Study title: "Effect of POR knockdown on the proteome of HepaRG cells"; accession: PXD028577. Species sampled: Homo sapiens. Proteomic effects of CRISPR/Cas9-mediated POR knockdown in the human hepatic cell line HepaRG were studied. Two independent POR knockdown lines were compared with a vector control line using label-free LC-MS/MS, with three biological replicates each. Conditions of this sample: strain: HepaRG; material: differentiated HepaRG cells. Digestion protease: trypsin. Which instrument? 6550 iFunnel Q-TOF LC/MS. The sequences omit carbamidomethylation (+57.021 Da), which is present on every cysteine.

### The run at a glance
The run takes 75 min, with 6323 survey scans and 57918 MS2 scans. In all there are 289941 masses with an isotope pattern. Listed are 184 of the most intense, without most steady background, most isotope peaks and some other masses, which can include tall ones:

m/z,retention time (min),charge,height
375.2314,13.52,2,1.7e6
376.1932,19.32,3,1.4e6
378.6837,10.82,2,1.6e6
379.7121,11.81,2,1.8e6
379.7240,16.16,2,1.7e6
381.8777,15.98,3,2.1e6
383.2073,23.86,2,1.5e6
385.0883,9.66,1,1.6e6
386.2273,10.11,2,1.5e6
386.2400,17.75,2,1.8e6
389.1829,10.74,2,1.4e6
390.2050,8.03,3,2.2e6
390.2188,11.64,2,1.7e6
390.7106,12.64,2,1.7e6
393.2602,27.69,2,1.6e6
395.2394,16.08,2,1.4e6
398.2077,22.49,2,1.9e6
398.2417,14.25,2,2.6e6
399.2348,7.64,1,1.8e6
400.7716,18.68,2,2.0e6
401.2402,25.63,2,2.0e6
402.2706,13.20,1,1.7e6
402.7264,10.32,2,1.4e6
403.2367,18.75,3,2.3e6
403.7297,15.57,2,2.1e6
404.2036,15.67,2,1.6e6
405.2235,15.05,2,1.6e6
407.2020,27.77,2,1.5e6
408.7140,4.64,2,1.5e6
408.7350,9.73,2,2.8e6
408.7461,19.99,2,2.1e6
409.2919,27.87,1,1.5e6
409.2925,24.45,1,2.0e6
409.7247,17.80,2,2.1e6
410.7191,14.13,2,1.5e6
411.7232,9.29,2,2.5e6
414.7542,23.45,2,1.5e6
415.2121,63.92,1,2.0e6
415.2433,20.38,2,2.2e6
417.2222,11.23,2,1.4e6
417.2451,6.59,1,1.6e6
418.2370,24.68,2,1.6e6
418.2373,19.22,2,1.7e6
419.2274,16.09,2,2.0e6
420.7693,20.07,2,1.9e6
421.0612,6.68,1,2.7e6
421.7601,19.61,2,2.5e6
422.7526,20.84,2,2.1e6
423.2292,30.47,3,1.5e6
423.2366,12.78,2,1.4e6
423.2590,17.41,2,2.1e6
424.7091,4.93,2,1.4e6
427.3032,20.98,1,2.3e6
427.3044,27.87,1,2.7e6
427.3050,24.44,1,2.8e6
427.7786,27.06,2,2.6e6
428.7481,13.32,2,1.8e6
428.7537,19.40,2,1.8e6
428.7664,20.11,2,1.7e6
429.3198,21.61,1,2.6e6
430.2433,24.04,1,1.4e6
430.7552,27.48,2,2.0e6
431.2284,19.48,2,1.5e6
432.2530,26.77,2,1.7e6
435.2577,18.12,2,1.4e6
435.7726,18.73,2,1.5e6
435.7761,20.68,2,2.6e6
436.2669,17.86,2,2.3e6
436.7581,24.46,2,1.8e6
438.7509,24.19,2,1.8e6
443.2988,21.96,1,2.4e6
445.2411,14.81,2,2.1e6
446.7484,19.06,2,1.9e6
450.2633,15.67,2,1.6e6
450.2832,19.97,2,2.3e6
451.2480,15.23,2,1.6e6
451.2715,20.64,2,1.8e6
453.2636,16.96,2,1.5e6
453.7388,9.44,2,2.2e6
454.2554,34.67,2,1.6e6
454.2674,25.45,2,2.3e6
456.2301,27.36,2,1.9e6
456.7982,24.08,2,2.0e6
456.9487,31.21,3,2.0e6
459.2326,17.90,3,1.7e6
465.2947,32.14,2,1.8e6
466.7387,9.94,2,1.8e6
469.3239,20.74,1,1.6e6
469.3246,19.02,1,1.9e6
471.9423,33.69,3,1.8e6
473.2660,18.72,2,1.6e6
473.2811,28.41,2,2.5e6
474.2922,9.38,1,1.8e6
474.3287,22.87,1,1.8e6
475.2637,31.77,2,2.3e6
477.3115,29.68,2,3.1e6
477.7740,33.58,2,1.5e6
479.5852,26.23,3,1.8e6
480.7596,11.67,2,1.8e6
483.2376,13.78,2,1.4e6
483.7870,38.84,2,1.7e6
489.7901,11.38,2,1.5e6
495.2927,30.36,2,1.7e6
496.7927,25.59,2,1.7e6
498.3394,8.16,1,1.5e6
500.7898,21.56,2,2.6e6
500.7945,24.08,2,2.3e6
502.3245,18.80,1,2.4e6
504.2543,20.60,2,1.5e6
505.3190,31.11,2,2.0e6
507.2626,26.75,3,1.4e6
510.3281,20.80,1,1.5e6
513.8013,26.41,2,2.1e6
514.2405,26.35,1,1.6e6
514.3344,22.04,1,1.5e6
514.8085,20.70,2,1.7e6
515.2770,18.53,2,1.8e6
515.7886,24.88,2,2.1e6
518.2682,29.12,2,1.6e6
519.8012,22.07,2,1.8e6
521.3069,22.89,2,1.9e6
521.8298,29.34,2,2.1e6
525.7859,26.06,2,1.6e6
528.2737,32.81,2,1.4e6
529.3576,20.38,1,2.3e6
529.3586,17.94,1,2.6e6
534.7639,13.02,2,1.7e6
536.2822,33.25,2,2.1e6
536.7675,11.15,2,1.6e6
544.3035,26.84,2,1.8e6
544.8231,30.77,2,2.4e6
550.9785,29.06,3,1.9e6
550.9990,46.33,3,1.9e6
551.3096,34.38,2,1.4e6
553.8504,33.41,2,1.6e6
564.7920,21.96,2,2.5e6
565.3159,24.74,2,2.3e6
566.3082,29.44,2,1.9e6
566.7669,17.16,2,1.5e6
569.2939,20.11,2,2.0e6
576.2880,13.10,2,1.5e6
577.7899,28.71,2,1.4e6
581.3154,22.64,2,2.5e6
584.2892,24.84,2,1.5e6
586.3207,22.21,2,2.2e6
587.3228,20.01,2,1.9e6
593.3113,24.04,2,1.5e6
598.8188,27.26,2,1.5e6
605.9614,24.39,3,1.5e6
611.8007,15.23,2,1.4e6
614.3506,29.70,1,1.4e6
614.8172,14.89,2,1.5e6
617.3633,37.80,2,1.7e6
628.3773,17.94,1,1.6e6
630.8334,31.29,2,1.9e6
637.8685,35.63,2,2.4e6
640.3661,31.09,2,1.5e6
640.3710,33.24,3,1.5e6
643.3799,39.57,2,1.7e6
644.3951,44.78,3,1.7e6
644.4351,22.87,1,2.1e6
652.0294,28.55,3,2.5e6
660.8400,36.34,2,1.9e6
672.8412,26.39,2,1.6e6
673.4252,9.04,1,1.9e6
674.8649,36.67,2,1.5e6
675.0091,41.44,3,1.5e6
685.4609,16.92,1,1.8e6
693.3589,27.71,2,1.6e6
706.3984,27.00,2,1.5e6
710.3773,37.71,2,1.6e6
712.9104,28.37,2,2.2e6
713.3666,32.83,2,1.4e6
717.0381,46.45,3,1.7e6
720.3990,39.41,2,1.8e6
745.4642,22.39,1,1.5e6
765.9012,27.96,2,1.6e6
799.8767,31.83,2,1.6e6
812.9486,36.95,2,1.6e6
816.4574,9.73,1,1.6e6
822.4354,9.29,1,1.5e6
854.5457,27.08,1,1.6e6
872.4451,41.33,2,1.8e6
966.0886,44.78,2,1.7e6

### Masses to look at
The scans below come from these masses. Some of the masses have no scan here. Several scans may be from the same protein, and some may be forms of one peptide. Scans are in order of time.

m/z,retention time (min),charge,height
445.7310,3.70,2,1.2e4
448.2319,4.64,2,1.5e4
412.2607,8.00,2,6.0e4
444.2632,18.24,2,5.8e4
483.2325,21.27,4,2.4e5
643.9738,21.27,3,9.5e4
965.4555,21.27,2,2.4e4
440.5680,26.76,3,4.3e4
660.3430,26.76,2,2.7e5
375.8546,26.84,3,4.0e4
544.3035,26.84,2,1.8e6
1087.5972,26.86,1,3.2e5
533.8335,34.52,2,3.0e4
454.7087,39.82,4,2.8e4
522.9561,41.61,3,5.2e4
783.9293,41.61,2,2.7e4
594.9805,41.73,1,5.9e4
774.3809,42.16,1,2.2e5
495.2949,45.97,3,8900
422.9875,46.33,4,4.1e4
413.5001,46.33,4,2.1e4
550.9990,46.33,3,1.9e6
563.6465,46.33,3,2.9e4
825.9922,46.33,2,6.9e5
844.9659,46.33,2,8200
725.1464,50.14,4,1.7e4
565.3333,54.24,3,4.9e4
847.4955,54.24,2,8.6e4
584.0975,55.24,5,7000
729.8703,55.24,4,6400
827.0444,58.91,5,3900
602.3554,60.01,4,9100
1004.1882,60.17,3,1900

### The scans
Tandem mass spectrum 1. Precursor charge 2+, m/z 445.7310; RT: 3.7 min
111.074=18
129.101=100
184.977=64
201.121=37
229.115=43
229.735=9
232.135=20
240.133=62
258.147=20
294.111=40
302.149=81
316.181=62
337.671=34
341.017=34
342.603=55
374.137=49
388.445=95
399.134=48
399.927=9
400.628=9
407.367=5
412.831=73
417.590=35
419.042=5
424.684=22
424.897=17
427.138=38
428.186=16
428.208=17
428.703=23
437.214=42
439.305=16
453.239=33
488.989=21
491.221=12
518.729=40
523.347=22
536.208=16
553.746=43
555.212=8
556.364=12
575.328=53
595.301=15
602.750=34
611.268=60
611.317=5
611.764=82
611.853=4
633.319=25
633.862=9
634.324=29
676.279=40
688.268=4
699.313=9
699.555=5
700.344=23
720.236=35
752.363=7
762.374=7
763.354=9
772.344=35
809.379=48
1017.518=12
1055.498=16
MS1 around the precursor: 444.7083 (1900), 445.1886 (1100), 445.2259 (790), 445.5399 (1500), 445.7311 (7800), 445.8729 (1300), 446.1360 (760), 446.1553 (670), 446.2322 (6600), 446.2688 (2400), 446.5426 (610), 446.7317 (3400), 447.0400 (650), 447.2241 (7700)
Explained peaks: none made
Proposed sequence: no confident match

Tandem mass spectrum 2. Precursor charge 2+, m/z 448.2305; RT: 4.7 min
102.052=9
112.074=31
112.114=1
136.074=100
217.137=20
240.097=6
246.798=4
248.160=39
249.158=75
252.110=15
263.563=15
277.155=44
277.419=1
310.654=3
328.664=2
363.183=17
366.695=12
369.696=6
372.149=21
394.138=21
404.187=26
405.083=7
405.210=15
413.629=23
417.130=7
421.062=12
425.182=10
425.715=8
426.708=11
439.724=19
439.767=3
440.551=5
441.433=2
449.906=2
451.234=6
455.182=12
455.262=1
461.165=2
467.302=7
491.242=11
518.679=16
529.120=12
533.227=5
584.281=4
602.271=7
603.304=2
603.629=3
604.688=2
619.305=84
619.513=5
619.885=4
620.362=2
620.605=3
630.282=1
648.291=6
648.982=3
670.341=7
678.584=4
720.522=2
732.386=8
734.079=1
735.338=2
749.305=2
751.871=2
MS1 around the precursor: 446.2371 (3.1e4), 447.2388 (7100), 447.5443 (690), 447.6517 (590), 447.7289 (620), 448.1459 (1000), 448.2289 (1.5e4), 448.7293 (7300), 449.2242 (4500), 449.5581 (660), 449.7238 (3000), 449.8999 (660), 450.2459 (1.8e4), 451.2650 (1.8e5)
Explained peaks: [(248.160, "y2"), (363.183, "y3"), (491.242, "y4"), (619.305, "y5"), (732.386, "y6"), (366.695, "y6(2+)"), (277.155, "b2"), (405.210, "b3"), (648.291, "b5"), (602.271, "y5-NH3"), (630.282, "b5-H2O"), (249.158, "a2"), (439.724, "prec-NH3(2+)"), (372.149, "QQD internal"), (136.074, "imm. Y")]
Proposed sequence: YIQQDTK (0.90)
Protein: Annexin A2 (ANXA2, P07355) (or a close relative)

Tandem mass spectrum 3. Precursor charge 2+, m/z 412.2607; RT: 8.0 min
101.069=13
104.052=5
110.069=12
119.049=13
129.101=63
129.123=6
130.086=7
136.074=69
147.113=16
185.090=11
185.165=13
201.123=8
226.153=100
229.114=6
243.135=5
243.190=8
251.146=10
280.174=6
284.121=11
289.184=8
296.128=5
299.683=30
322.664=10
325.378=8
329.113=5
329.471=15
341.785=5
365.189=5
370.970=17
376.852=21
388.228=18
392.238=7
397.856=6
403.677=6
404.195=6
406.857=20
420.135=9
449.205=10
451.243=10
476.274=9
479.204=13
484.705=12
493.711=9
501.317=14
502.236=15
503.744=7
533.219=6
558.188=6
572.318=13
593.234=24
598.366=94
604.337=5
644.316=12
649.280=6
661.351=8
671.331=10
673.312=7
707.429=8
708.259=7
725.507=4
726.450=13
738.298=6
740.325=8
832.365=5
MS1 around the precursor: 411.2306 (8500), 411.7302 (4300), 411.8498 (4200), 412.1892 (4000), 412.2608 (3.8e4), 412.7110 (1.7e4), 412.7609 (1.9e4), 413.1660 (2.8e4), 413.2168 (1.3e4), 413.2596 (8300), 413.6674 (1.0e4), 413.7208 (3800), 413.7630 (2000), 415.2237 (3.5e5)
Explained peaks: [(147.113, "y1"), (501.317, "y4"), (598.366, "y5"), (299.683, "y5(2+)"), (726.450, "y6"), (226.153, "b2"), (129.101, "y1-H2O"), (130.086, "y1-NH3"), (280.174, "b5-NH3(2+)")]
Proposed sequence: PKPPRTK (0.35); or PKPINVR (0.15)
The evidence is split between these peptides.

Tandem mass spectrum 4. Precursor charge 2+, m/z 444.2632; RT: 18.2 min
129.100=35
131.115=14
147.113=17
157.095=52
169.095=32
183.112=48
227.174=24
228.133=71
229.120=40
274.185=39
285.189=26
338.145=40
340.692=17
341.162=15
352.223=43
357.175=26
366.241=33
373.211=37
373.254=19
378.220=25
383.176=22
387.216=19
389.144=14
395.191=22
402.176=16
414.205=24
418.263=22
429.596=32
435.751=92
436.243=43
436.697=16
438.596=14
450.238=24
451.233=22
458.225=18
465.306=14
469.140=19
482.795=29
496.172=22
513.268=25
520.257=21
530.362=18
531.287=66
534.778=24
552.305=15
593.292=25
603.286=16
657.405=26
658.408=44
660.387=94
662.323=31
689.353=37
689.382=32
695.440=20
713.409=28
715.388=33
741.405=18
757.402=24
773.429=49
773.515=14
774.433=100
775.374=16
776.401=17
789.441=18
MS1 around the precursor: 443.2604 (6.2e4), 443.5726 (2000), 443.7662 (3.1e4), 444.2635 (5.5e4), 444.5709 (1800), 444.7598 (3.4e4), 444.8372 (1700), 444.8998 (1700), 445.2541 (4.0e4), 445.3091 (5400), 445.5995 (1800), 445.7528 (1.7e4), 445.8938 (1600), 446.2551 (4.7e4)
Explained peaks: [(147.113, "y1"), (418.263, "y4"), (660.387, "y6"), (774.433, "y7"), (228.133, "b2"), (357.175, "b3"), (741.405, "b7"), (129.100, "y1-H2O"), (757.402, "y7-NH3"), (435.751, "prec-NH3(2+)"), (458.225, "NELT internal")]
Proposed sequence: INELTGIK (0.98)
Protein: 26S proteasome regulatory subunit 7 (PSMC2, P35998)

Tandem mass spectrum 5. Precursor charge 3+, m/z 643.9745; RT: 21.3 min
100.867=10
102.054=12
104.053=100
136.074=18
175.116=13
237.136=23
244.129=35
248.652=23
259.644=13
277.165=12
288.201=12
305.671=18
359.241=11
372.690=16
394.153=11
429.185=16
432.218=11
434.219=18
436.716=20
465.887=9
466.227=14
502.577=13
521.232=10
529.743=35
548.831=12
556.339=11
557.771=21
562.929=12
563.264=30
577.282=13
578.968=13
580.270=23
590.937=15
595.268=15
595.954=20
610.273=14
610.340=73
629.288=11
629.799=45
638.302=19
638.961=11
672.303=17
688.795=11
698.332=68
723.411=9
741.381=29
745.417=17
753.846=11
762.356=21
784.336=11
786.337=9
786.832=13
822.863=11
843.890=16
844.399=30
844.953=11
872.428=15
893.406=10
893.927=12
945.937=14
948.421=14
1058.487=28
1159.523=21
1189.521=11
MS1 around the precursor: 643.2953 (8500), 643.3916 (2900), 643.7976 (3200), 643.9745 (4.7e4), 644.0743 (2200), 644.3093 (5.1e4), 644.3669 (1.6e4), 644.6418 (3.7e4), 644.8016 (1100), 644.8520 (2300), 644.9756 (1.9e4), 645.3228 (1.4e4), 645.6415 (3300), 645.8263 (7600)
Explained peaks: [(175.116, "y1"), (288.201, "y2"), (359.241, "y3"), (248.652, "y4(2+)"), (277.165, "y5(2+)"), (610.340, "y6"), (305.671, "y6(2+)"), (741.381, "y7"), (1159.523, "y11"), (580.270, "y11(2+)"), (629.799, "y12(2+)"), (698.332, "y13(2+)"), (762.356, "y14(2+)"), (843.890, "y15(2+)"), (562.929, "y15(3+)"), (595.954, "y16(3+)"), (244.129, "b3"), (672.303, "b6"), (872.428, "b8"), (436.716, "b8(2+)"), (1058.487, "b10"), (529.743, "b10(2+)"), (1189.521, "b11"), (595.268, "b11(2+)"), (786.337, "b15(2+)"), (753.846, "y14-NH3(2+)"), (521.232, "b10-NH3(2+)"), (638.302, "prec-NH3(3+)"), (237.136, "HV internal"), (429.185, "YQH internal"), (102.054, "imm. E"), (104.053, "imm. M"), (136.074, "imm. Y"), (786.832, "b15(2+) M+1"), (844.399, "y15(2+) M+1")]
Proposed sequence: SGVYQHVTGEMMGGHAIR (0.99)
Protein: Cathepsin B (CTSB, P07858)

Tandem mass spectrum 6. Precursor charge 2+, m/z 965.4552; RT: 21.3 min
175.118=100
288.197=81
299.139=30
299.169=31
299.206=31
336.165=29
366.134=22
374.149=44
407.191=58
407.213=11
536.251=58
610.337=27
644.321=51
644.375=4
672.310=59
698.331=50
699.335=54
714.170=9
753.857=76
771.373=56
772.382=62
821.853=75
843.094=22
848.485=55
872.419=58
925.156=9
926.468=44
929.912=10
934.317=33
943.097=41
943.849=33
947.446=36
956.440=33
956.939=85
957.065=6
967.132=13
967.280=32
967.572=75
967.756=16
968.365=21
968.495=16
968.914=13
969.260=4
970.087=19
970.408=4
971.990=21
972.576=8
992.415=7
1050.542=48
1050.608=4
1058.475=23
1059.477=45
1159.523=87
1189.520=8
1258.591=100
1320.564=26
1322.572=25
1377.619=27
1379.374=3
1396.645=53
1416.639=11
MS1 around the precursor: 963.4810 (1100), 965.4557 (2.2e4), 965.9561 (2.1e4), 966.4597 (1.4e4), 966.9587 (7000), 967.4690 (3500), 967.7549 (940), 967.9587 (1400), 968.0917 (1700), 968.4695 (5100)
The same neutral mass as scan 5, in a different charge state and at about the same time. Recurring here: that scan's b8, b10, b11, y1, y2, y6, y11 and y13(2+).
Explained peaks: [(175.118, "y1"), (288.197, "y2"), (610.337, "y6"), (1159.523, "y11"), (1258.591, "y12"), (698.331, "y13(2+)"), (407.191, "b4"), (672.310, "b6"), (771.373, "b7"), (872.419, "b8"), (1058.475, "b10"), (1189.520, "b11"), (1320.564, "b12"), (821.853, "b16(2+)"), (956.440, "prec-H2O(2+)"), (956.939, "prec-NH3(2+)")]
Proposed sequence: SGVYQHVTGEMMGGHAIR (0.99)
Protein: Cathepsin B (CTSB, P07858)

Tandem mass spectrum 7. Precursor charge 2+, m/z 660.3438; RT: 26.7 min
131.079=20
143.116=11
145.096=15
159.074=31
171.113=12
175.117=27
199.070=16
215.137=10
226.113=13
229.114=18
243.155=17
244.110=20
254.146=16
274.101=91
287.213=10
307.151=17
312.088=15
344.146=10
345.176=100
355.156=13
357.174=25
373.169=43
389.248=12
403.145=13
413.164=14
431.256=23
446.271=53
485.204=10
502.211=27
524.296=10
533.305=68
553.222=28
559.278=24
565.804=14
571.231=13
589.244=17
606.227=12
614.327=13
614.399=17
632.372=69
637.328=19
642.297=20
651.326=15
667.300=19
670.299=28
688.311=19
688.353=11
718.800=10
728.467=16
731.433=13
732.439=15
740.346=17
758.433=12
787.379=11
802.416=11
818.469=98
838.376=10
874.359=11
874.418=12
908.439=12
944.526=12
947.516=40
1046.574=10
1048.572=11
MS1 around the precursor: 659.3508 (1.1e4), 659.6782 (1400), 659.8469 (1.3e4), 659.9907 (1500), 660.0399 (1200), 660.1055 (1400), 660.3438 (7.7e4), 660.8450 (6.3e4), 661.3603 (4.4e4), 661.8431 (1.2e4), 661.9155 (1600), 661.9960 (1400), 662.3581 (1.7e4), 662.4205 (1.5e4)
Explained peaks: [(175.117, "y1"), (389.248, "y3"), (446.271, "y4"), (533.305, "y5"), (632.372, "y6"), (731.433, "y7"), (818.469, "y8"), (947.516, "y9"), (1046.574, "y10"), (159.074, "b2"), (274.101, "b3"), (373.169, "b4"), (502.211, "b5"), (589.244, "b6"), (688.311, "b7"), (787.379, "b8"), (874.418, "b9"), (355.156, "b4-H2O"), (571.231, "b6-H2O"), (670.299, "b7-H2O"), (131.079, "a2"), (345.176, "a4"), (651.326, "prec-H2O(2+)"), (215.137, "TL internal"), (344.146, "DVE internal")]
Proposed sequence: SADVESVVSGTLR (0.99)
Protein: Delta-1-pyrroline-5-carboxylate dehydrogenase, mitochondrial (ALDH4A1, P30038)

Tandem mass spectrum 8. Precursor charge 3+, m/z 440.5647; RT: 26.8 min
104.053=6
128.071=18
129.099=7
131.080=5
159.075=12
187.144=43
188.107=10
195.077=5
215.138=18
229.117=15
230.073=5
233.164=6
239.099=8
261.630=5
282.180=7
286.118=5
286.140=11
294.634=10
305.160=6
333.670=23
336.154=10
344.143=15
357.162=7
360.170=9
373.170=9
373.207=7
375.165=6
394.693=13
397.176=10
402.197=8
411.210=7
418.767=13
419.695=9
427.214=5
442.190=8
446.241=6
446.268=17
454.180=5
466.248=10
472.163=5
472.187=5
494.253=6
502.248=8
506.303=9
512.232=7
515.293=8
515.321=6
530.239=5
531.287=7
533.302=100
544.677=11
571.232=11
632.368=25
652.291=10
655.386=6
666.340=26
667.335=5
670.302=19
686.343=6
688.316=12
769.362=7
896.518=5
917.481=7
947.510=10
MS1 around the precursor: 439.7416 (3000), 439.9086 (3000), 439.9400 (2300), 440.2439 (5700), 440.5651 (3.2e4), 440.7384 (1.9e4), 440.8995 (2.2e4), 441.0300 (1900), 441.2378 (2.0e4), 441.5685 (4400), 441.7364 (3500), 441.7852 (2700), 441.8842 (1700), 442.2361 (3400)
Same neutral mass as scan 7, at another charge and at about the same time. Recurring here: scan 7's b2, b4, b7, y4, y5, y6 and y9.
Explained peaks: [(446.268, "y4"), (533.302, "y5"), (632.368, "y6"), (947.510, "y9"), (159.075, "b2"), (373.170, "b4"), (688.316, "b7"), (515.293, "y5-H2O"), (571.232, "b6-H2O"), (670.302, "b7-H2O"), (769.362, "b8-H2O"), (131.080, "a2"), (286.140, "ADV internal"), (344.143, "DVE internal"), (373.207, "SVVS internal")]
Proposed sequence: SADVESVVSGTLR (0.90)
Protein: Delta-1-pyrroline-5-carboxylate dehydrogenase, mitochondrial (ALDH4A1, P30038)

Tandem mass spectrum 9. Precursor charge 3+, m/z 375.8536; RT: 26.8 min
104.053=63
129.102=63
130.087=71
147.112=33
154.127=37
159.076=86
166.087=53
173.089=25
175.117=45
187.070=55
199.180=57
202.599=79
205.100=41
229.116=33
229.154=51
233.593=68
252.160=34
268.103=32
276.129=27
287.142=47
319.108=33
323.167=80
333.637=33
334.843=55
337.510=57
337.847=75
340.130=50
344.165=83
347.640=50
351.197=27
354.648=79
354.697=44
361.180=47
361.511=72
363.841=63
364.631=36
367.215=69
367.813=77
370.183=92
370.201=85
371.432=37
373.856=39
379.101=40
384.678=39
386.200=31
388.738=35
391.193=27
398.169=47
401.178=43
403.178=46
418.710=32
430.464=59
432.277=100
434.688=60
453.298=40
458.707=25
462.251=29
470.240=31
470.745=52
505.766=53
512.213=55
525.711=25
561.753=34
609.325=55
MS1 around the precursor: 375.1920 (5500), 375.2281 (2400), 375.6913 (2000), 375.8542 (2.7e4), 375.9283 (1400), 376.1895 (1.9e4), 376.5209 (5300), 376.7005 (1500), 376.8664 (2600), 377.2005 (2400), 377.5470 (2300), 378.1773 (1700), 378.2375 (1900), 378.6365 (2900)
Explained peaks: none made
Proposed sequence: unknown

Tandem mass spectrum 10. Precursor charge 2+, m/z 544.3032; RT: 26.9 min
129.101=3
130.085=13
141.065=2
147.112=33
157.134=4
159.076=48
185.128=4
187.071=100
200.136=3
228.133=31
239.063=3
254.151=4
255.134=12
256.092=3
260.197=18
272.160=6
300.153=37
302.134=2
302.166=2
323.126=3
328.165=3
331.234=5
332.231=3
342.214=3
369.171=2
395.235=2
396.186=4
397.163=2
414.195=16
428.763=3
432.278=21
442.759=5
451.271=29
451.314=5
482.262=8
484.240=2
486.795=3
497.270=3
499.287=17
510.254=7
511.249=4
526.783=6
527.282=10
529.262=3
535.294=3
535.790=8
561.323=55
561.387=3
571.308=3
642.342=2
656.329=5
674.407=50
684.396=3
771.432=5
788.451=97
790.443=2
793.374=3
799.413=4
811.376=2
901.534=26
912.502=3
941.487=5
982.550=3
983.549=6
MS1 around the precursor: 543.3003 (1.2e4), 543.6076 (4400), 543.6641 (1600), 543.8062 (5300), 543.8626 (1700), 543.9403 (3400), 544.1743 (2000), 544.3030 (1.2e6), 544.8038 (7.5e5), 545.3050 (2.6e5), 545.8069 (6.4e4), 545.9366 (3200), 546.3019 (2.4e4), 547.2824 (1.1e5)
Explained peaks: [(147.112, "y1"), (260.197, "y2"), (331.234, "y3"), (432.278, "y4"), (561.323, "y5"), (674.407, "y6"), (788.451, "y7"), (901.534, "y8"), (451.271, "y8(2+)"), (486.795, "y9(2+)"), (187.071, "b2"), (300.153, "b3"), (414.195, "b4"), (527.282, "b5"), (656.329, "b6"), (941.487, "b9"), (129.101, "y1-H2O"), (130.085, "y1-NH3"), (771.432, "y7-NH3"), (442.759, "y8-NH3(2+)"), (396.186, "b4-H2O"), (510.254, "b5-NH3"), (811.376, "b8-NH3"), (159.076, "a2"), (272.160, "a3"), (499.287, "a5"), (535.294, "prec-H2O(2+)"), (535.790, "prec-NH3(2+)"), (157.134, "AL-CO internal"), (185.128, "AL internal"), (228.133, "LN internal"), (302.134, "ETA internal")]
Proposed sequence: DALNIETAIK (0.99)
Protein: Annexin A2 (ANXA2, P07355) (or a close relative)

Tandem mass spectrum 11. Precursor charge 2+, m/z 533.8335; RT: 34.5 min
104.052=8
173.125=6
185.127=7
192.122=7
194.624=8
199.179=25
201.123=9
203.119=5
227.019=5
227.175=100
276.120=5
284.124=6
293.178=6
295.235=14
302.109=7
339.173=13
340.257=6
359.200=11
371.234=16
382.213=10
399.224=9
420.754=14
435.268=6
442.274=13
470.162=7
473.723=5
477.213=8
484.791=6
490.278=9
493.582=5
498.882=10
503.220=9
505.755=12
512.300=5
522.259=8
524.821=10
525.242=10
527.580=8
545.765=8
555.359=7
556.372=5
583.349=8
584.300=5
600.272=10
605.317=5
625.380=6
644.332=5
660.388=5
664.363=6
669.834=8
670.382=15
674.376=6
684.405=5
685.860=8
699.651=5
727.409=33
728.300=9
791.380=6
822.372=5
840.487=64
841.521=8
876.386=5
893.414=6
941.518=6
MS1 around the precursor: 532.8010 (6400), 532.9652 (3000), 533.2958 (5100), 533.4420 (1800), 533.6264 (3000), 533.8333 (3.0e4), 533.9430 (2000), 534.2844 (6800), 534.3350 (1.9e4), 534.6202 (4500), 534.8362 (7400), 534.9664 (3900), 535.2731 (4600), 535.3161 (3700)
Explained peaks: [(371.234, "y3"), (442.274, "y4"), (555.359, "y5"), (670.382, "y6"), (727.409, "y7"), (840.487, "y8"), (420.754, "y8(2+)"), (227.175, "b2"), (340.257, "b3"), (512.300, "b5"), (625.380, "b6"), (199.179, "a2"), (524.821, "prec-H2O(2+)"), (185.127, "LA internal")]
Proposed sequence: LLLGDLAPVR (0.99)
Protein: ATP-binding cassette sub-family F member 3 (ABCF3, Q9NUQ8)

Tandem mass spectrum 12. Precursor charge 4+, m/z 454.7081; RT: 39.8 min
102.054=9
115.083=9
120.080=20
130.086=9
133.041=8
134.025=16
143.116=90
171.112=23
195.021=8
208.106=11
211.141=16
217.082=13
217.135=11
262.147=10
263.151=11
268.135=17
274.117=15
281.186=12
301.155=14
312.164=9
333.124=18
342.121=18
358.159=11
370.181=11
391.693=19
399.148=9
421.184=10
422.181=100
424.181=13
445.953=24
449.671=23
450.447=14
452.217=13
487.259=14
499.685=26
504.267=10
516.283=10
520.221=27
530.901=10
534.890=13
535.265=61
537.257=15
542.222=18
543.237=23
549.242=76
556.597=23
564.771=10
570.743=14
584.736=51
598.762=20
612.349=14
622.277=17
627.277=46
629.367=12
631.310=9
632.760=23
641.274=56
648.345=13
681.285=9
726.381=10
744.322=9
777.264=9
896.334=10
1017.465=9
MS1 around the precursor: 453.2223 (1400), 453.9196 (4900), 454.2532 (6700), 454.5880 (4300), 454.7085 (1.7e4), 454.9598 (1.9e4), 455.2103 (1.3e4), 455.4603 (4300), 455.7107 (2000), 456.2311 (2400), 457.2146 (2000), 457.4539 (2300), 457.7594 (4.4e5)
Explained peaks: [(262.147, "y2"), (422.181, "y3"), (535.265, "y4"), (268.135, "y4(2+)"), (648.345, "y5"), (622.277, "y10(2+)"), (744.322, "y12(2+)"), (171.112, "b2"), (631.310, "y5-NH3"), (143.116, "a2"), (450.447, "prec-NH3(4+)"), (102.054, "imm. E"), (133.041, "imm. C(cam)")]
Proposed sequence: GLGTDEDSLIEIICSR + a calcium ion in place of two protons (+37.947 Da) (site open) (0.40)
Protein: Annexin A2 (ANXA2, P07355) (or a close relative), if the peptide is right

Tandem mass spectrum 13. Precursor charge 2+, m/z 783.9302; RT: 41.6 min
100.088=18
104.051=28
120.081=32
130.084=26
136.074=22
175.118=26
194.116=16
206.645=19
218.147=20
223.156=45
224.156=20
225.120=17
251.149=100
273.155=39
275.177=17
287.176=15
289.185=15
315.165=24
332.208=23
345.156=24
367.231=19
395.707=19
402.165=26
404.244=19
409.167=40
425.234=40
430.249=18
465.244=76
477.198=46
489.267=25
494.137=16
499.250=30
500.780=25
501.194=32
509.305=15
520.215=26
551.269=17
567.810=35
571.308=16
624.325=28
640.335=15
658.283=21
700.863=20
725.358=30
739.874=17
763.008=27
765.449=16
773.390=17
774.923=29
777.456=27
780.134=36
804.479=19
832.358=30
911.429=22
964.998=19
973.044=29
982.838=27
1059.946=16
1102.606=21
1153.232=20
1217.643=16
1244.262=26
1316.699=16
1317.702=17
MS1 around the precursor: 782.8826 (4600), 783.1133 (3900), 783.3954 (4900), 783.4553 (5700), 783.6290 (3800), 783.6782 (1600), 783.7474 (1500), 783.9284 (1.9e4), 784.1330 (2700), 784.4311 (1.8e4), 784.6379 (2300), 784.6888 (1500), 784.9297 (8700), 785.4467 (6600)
Explained peaks: [(218.147, "y2"), (289.185, "y3"), (777.456, "y7"), (1102.606, "y10"), (1217.643, "y11"), (1316.699, "y12"), (251.149, "b2"), (465.244, "b4"), (395.707, "b7(2+)"), (130.084, "y1-NH3"), (332.208, "b3-H2O"), (223.156, "a2"), (774.923, "prec-H2O(2+)"), (489.267, "DLFL internal"), (120.081, "imm. F"), (1317.702, "y12 M+1")]
Proposed sequence: HLVDPIDDLFLAAK (0.90)
Protein: D-glutamate cyclase, mitochondrial (DGLUCY, Q7Z3D6)

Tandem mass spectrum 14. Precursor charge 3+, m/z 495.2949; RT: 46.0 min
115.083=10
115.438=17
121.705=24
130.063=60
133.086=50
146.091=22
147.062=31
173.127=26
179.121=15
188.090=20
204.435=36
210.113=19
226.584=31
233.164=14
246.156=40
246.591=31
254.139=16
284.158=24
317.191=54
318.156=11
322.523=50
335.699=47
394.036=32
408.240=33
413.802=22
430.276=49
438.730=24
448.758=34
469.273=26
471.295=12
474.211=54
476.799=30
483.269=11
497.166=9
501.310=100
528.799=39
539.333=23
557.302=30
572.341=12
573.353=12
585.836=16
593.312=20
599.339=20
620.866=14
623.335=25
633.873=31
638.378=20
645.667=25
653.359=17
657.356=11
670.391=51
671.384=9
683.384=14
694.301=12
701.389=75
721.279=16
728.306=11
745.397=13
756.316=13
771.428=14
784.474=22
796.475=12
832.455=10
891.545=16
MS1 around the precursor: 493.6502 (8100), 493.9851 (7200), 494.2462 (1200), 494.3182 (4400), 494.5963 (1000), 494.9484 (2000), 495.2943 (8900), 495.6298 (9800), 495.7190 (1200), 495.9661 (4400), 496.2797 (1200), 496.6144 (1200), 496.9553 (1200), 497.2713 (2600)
Explained peaks: [(246.156, "y2"), (317.191, "y3"), (430.276, "y4"), (501.310, "y5"), (572.341, "y6"), (701.389, "y7"), (620.866, "y12(2+)"), (599.339, "b5"), (670.391, "b6"), (335.699, "b6(2+)"), (683.384, "y7-H2O"), (796.475, "y8-H2O"), (653.359, "b6-NH3"), (483.269, "b9-H2O(2+)")]
Proposed sequence: [Carbamyl]-SLLNKAIEAALAAR (0.70); or SLLNK[Carbamyl]AIEAALAAR (0.15)
The fragments leave the site open.
Protein: Delta-1-pyrroline-5-carboxylate dehydrogenase, mitochondrial (ALDH4A1, P30038)

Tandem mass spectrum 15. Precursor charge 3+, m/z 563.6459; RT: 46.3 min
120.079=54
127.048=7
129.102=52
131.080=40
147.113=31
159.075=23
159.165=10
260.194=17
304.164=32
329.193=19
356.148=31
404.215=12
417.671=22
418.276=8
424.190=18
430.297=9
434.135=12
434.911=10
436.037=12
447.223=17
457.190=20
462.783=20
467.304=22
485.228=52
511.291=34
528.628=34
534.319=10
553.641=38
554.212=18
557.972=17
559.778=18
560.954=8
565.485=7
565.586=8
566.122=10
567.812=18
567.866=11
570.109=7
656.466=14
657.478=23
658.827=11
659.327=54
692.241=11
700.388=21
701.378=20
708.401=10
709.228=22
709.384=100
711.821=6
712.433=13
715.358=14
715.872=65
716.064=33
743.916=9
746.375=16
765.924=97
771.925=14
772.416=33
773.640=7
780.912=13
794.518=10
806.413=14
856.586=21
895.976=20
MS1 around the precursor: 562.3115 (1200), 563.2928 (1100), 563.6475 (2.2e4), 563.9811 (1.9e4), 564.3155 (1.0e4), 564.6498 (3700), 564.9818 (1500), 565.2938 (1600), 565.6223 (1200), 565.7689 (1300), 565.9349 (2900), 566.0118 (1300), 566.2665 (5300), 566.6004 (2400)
Explained peaks: [(147.113, "y1"), (260.194, "y2"), (430.297, "y4"), (656.466, "y6"), (856.586, "y8"), (709.384, "y13(2+)"), (765.924, "y14(2+)"), (159.075, "b2"), (658.827, "b13(2+)"), (715.358, "b14(2+)"), (771.925, "b15(2+)"), (129.102, "y1-H2O"), (700.388, "y13-H2O(2+)"), (131.080, "a2"), (557.972, "prec-NH3(3+)")]
Proposed sequence: SALSGHLETVILGLLK, carrying a calcium ion in place of two protons (+37.947 Da) at an undetermined site (0.90)
Protein: Annexin A2 (ANXA2, P07355) (or a close relative)

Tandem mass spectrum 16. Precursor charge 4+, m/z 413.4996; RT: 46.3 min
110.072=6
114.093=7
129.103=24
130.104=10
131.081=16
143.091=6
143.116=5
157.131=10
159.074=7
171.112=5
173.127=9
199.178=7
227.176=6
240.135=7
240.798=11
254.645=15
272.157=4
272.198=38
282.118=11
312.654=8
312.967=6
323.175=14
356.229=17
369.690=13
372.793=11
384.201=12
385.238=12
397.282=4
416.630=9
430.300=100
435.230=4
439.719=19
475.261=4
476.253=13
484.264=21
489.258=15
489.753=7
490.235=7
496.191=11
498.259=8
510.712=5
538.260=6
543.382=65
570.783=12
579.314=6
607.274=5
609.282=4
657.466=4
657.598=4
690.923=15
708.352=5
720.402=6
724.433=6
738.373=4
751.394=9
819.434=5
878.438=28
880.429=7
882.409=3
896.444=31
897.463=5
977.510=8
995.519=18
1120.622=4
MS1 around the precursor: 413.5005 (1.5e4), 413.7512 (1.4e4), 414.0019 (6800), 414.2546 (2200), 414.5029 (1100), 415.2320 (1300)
Explained peaks: [(430.300, "y4"), (543.382, "y5"), (272.198, "y5(2+)"), (159.074, "b2"), (272.157, "b3"), (896.444, "b9"), (995.519, "b10"), (498.259, "b10(2+)"), (129.103, "y1-H2O"), (878.438, "b9-H2O"), (439.719, "b9-H2O(2+)"), (977.510, "b10-H2O"), (489.258, "b10-H2O(2+)"), (131.081, "a2"), (143.116, "LG-CO internal"), (171.112, "LG internal"), (199.178, "IL-CO internal"), (227.176, "IL internal"), (282.118, "SGH internal"), (397.282, "ILGL internal"), (110.072, "imm. H")]
Proposed sequence: SALSGHLETVILGLLK (0.90)
Protein: Annexin A2 (ANXA2, P07355) (or a close relative)

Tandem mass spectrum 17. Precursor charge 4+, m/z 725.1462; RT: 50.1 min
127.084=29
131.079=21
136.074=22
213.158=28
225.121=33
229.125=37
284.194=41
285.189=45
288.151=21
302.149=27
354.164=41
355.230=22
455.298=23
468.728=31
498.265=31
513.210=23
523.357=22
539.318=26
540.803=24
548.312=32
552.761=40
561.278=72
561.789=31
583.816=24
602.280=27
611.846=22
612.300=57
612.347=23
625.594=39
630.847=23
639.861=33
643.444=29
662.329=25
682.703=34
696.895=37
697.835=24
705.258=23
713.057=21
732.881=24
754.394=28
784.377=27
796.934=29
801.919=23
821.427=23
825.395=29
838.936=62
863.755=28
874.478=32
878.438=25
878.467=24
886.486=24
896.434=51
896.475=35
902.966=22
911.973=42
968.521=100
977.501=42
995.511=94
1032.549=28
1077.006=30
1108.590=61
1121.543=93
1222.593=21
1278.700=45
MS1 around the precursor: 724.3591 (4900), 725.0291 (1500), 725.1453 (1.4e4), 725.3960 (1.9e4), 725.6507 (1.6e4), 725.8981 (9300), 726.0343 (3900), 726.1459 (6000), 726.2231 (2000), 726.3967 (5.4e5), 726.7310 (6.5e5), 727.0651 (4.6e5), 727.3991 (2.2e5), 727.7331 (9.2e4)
Explained peaks: [(662.329, "y6"), (825.395, "y7"), (1121.543, "y10"), (561.278, "y10(2+)"), (1222.593, "y11"), (838.936, "y15(2+)"), (896.434, "b9"), (995.511, "b10"), (498.265, "b10(2+)"), (1108.590, "b11"), (1278.700, "b13"), (639.861, "b13(2+)"), (468.728, "y8-NH3(2+)"), (552.761, "y10-NH3(2+)"), (801.919, "y14-NH3(2+)"), (886.486, "y16-H2O(2+)"), (878.438, "b9-H2O"), (977.501, "b10-H2O"), (630.847, "b13-H2O(2+)"), (131.079, "a2"), (284.194, "ILG internal"), (455.298, "GLLK[Carbamyl] internal"), (136.074, "imm. Y")]
Proposed sequence: SALSGHLETVILGLLK[Carbamyl]TPAQYDASELK (0.40)
Protein: Annexin A2 (ANXA2, P07355) (or a close relative), if the peptide is right

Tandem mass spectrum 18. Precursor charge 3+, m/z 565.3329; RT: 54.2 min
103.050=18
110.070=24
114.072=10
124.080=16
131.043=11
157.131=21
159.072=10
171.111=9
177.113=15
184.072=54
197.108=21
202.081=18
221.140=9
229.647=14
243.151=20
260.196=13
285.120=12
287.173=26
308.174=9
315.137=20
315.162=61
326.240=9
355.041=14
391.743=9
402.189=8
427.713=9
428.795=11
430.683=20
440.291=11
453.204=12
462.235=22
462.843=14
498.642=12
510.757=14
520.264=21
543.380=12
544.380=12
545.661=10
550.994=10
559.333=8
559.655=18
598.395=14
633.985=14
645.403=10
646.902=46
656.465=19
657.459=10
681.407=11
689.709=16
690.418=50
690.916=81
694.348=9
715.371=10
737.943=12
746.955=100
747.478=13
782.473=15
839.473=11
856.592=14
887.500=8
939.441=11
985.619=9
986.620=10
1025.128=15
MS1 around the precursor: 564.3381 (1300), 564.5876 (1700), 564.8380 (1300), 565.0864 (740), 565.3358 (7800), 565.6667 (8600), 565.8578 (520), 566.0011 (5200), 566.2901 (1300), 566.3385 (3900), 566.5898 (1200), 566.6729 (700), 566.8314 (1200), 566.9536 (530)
Against scan 16, this peptide measures about 43.01 Da heavier. Shared peaks include scan 16's y5. Shifted by that mass: scan 16's b2 to 202.081, b3 to 315.162, b9 to 939.441.
Explained peaks: [(260.196, "y2"), (543.380, "y5"), (656.465, "y6"), (856.592, "y8"), (428.795, "y8(2+)"), (985.619, "y9"), (646.902, "y12(2+)"), (690.418, "y13(2+)"), (746.955, "y14(2+)"), (782.473, "y15(2+)"), (131.043, "b1"), (202.081, "b2"), (315.162, "b3"), (402.189, "b4"), (939.441, "b9"), (681.407, "y13-H2O(2+)"), (737.943, "y14-H2O(2+)"), (184.072, "b2-H2O"), (510.757, "b10-H2O(2+)"), (103.050, "a1"), (287.173, "a3"), (559.333, "prec-H2O(3+)"), (559.655, "prec-NH3(3+)"), (171.111, "LG internal"), (326.240, "VIL internal"), (110.070, "imm. H"), (690.916, "y13(2+) M+1"), (986.620, "y9 M+1")]
Proposed sequence: [Carbamyl]-SALSGHLETVILGLLK (0.90)
Protein: Annexin A2 (ANXA2, P07355) (or a close relative)

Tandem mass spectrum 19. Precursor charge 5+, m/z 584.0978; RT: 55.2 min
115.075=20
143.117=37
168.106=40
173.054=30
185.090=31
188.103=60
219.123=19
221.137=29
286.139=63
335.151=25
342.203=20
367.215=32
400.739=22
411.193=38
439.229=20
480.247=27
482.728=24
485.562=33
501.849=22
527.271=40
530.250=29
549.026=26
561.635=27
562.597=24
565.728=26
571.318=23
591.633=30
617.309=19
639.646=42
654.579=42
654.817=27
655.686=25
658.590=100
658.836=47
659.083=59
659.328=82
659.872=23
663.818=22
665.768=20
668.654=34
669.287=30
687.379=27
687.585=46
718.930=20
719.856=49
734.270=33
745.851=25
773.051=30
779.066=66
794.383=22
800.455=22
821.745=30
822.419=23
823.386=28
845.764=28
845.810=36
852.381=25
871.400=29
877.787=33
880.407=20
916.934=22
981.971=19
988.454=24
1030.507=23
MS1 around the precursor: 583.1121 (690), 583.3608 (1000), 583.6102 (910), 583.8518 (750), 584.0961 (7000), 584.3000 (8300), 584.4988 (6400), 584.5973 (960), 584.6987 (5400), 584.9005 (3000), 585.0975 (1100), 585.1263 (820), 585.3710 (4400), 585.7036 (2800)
Explained peaks: [(687.379, "y6"), (800.455, "y7"), (400.739, "y7(2+)"), (719.856, "y12(2+)"), (821.745, "y21(3+)"), (877.787, "y23(3+)"), (286.139, "b3"), (871.400, "b16-NH3(2+)"), (143.117, "a2")]
Proposed sequence: LGDPAEYAHLVQAIIENPFLNGEVIR and a potassium ion in place of a proton (+37.956 Da), position not fixed by the fragments (0.30)
Protein: 3-hydroxyacyl-CoA dehydrogenase type-2 (HSD17B10, Q99714), if the peptide is right

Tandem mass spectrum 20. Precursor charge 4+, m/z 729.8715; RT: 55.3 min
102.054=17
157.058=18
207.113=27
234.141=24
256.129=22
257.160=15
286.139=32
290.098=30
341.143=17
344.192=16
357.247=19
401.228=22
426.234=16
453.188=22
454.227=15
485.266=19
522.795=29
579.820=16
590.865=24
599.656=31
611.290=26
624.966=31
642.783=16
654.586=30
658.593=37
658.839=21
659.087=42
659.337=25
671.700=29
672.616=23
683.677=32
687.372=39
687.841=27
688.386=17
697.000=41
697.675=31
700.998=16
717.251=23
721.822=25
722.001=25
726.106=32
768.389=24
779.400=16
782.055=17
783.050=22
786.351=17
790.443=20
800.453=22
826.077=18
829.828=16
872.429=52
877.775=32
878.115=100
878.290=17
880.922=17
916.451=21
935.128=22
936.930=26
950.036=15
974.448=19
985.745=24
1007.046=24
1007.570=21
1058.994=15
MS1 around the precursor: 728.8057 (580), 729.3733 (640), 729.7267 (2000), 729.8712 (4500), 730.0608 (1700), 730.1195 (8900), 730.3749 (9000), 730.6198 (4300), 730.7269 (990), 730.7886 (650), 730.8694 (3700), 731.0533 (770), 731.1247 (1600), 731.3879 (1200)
Explained peaks: [(687.372, "y6"), (344.192, "y6(2+)"), (800.453, "y7"), (522.795, "y9(2+)"), (579.820, "y10(2+)"), (877.775, "y23(3+)"), (935.128, "y25(3+)"), (286.139, "b3"), (454.227, "b5"), (936.930, "b17(2+)"), (1058.994, "b19(2+)"), (426.234, "a5"), (102.054, "imm. E")]
Proposed sequence: LGDPAEYAHLVQAIIENPFLNGEVIR + a potassium ion in place of a proton (+37.956 Da) (site open) (0.30)
Protein: 3-hydroxyacyl-CoA dehydrogenase type-2 (HSD17B10, Q99714), if the peptide is right

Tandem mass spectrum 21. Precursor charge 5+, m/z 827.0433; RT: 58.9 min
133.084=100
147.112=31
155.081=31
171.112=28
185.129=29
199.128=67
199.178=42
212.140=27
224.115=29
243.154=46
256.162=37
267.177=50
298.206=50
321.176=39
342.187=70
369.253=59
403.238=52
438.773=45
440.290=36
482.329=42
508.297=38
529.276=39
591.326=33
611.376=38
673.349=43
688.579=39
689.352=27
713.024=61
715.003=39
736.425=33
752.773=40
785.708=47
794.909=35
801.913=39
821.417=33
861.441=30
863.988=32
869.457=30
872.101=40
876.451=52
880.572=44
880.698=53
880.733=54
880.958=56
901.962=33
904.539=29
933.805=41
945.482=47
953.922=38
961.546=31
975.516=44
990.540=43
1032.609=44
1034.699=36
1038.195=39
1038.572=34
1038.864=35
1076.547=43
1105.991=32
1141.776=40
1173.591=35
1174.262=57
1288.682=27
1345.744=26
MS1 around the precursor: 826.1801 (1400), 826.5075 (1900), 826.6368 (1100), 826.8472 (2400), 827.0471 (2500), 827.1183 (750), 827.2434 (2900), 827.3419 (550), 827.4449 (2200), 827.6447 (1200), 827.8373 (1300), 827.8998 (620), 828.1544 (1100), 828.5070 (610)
Explained peaks: [(147.112, "y1"), (508.297, "y8(2+)"), (1038.195, "y26(3+)"), (1173.591, "y30(3+)"), (482.329, "b5"), (611.376, "b6"), (904.539, "b9"), (199.178, "a2")]
Proposed sequence: IIALAEPPVIGSTAHQWLGPEFLTMFFFHYMKPLVK as its M+2 isotope (0.45)
Protein: von Willebrand factor A domain-containing protein 8 (VWA8, A3KMH1), if the peptide is right

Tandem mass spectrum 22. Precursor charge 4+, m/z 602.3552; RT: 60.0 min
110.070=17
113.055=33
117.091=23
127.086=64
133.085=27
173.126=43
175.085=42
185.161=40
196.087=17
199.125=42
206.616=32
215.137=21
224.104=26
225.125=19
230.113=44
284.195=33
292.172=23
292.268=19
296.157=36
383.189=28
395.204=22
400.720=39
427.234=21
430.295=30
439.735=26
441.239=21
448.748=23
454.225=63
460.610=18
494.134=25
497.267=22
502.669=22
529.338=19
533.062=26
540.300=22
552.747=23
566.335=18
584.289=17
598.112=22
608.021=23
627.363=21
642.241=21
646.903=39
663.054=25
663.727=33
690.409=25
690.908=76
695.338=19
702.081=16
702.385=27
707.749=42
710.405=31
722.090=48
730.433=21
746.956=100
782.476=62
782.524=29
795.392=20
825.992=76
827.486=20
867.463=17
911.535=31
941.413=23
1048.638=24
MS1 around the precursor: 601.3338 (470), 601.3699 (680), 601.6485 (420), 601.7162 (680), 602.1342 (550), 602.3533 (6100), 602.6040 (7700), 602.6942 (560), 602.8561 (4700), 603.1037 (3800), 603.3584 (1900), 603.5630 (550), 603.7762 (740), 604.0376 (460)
Explained peaks: [(430.295, "y4"), (646.903, "y12(2+)"), (690.409, "y13(2+)"), (460.610, "y13(3+)"), (746.956, "y14(2+)"), (782.476, "y15(2+)"), (825.992, "y16(2+)"), (911.535, "y17(2+)"), (608.021, "y17(3+)"), (722.090, "y21(3+)"), (225.125, "b2-H2O"), (296.157, "b3-H2O"), (383.189, "b4-H2O"), (454.225, "b5-H2O"), (448.748, "b9-H2O(2+)"), (702.385, "b14-H2O(2+)"), (867.463, "b17-NH3(2+)"), (215.137, "a2"), (230.113, "ASA internal"), (284.195, "ILG internal"), (395.204, "LSGH internal"), (110.070, "imm. H")]
Proposed sequence: ELASALK[Carbamyl]SALSGHLETVILGLLK (0.40)
Protein: Annexin A2 (ANXA2, P07355) (or a close relative), if the peptide is right

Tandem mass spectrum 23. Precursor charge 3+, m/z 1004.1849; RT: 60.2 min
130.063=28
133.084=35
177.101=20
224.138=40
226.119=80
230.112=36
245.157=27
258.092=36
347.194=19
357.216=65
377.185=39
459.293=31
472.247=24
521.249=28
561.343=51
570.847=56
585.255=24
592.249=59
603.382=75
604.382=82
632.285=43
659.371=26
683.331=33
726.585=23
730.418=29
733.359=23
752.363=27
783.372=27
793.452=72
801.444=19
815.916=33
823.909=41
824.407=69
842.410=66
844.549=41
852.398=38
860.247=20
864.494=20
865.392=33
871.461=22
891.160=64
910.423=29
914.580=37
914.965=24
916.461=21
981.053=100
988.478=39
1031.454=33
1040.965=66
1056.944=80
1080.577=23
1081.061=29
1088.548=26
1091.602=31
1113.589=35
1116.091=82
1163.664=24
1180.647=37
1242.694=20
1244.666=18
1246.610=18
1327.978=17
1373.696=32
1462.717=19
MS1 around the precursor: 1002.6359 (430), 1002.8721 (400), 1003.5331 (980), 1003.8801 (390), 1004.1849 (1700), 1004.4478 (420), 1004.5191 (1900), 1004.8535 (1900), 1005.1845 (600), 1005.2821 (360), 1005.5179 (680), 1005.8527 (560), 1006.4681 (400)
Explained peaks: [(459.293, "y4"), (659.371, "y6"), (730.418, "y7"), (801.444, "y8"), (1242.694, "y12"), (852.398, "b7"), (988.478, "b9-H2O"), (824.407, "a7")]
Proposed sequence: SFFWNVAPGAESAVASFVTQLAAAEALQK (0.60)
Protein: Nicastrin (NCSTN, Q92542), if the peptide is right

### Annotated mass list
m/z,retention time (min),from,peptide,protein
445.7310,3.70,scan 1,not assigned,-
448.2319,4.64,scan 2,YIQQDTK,ANXA2 (or a close relative)
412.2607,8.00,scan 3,PKPPRTK (only a guess),-
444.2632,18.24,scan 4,INELTGIK,PSMC2
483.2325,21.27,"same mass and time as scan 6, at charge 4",SGVYQHVTGEMMGGHAIR,CTSB
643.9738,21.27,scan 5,SGVYQHVTGEMMGGHAIR,CTSB
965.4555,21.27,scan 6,SGVYQHVTGEMMGGHAIR,CTSB
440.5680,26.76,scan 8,SADVESVVSGTLR,ALDH4A1
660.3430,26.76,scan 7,SADVESVVSGTLR,ALDH4A1
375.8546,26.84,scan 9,not assigned,-
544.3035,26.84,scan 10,DALNIETAIK,ANXA2 (or a close relative)
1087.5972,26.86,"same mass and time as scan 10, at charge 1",DALNIETAIK,ANXA2 (or a close relative)
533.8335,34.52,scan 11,LLLGDLAPVR,ABCF3
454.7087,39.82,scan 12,GLGTDEDSLIEIICSR with a calcium ion in place of two protons (+37.947 Da); the site is not settled (only a guess),"ANXA2 (or a close relative), if the peptide is right"
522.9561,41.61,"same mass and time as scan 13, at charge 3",HLVDPIDDLFLAAK,DGLUCY
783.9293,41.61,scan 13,HLVDPIDDLFLAAK,DGLUCY
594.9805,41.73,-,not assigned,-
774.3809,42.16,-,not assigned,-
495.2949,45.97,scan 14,[Carbamyl]-SLLNKAIEAALAAR (site uncertain),ALDH4A1
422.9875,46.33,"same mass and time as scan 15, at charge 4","SALSGHLETVILGLLK, carrying a calcium ion in place of two protons (+37.947 Da) at an undetermined site",ANXA2 (or a close relative)
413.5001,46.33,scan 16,SALSGHLETVILGLLK,ANXA2 (or a close relative)
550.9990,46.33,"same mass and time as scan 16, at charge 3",SALSGHLETVILGLLK,ANXA2 (or a close relative)
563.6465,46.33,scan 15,SALSGHLETVILGLLK with a calcium ion in place of two protons (+37.947 Da) (unlocalised),ANXA2 (or a close relative)
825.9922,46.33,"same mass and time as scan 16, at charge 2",SALSGHLETVILGLLK,ANXA2 (or a close relative)
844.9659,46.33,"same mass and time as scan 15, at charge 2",SALSGHLETVILGLLK with a calcium ion in place of two protons (+37.947 Da); the site is not settled,ANXA2 (or a close relative)
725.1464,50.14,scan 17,SALSGHLETVILGLLK[Carbamyl]TPAQYDASELK (only a guess),"ANXA2 (or a close relative), if the peptide is right"
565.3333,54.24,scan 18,[Carbamyl]-SALSGHLETVILGLLK,ANXA2 (or a close relative)
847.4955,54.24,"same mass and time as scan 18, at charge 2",[Carbamyl]-SALSGHLETVILGLLK,ANXA2 (or a close relative)
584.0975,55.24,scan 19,"LGDPAEYAHLVQAIIENPFLNGEVIR plus a potassium ion in place of a proton (+37.956 Da), site not determined (only a guess)","HSD17B10, if the peptide is right"
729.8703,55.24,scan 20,LGDPAEYAHLVQAIIENPFLNGEVIR with a potassium ion in place of a proton (+37.956 Da) (unlocalised) (only a guess),"HSD17B10, if the peptide is right"
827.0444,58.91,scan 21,IIALAEPPVIGSTAHQWLGPEFLTMFFFHYMKPLVK as its M+2 isotope (only a guess),"VWA8, if the peptide is right"
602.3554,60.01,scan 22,ELASALK[Carbamyl]SALSGHLETVILGLLK (only a guess),"ANXA2 (or a close relative), if the peptide is right"
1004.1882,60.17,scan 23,SFFWNVAPGAESAVASFVTQLAAAEALQK (uncertain),"NCSTN, if the peptide is right"

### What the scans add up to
- Scans 2, 10, 15, 16 and 18: 3 peptides of Annexin A2 (ANXA2, P07355). These scans cover residues 38-47, 89-104 and 318-324 of its 339 residues. Each could also come from a close relative. Scans 12, 17 and 22 may belong here too.
- Scans 7, 8 and 14: 2 peptides of Delta-1-pyrroline-5-carboxylate dehydrogenase, mitochondrial (ALDH4A1, P30038). These scans cover residues 100-113 and 326-338 of its 563 residues.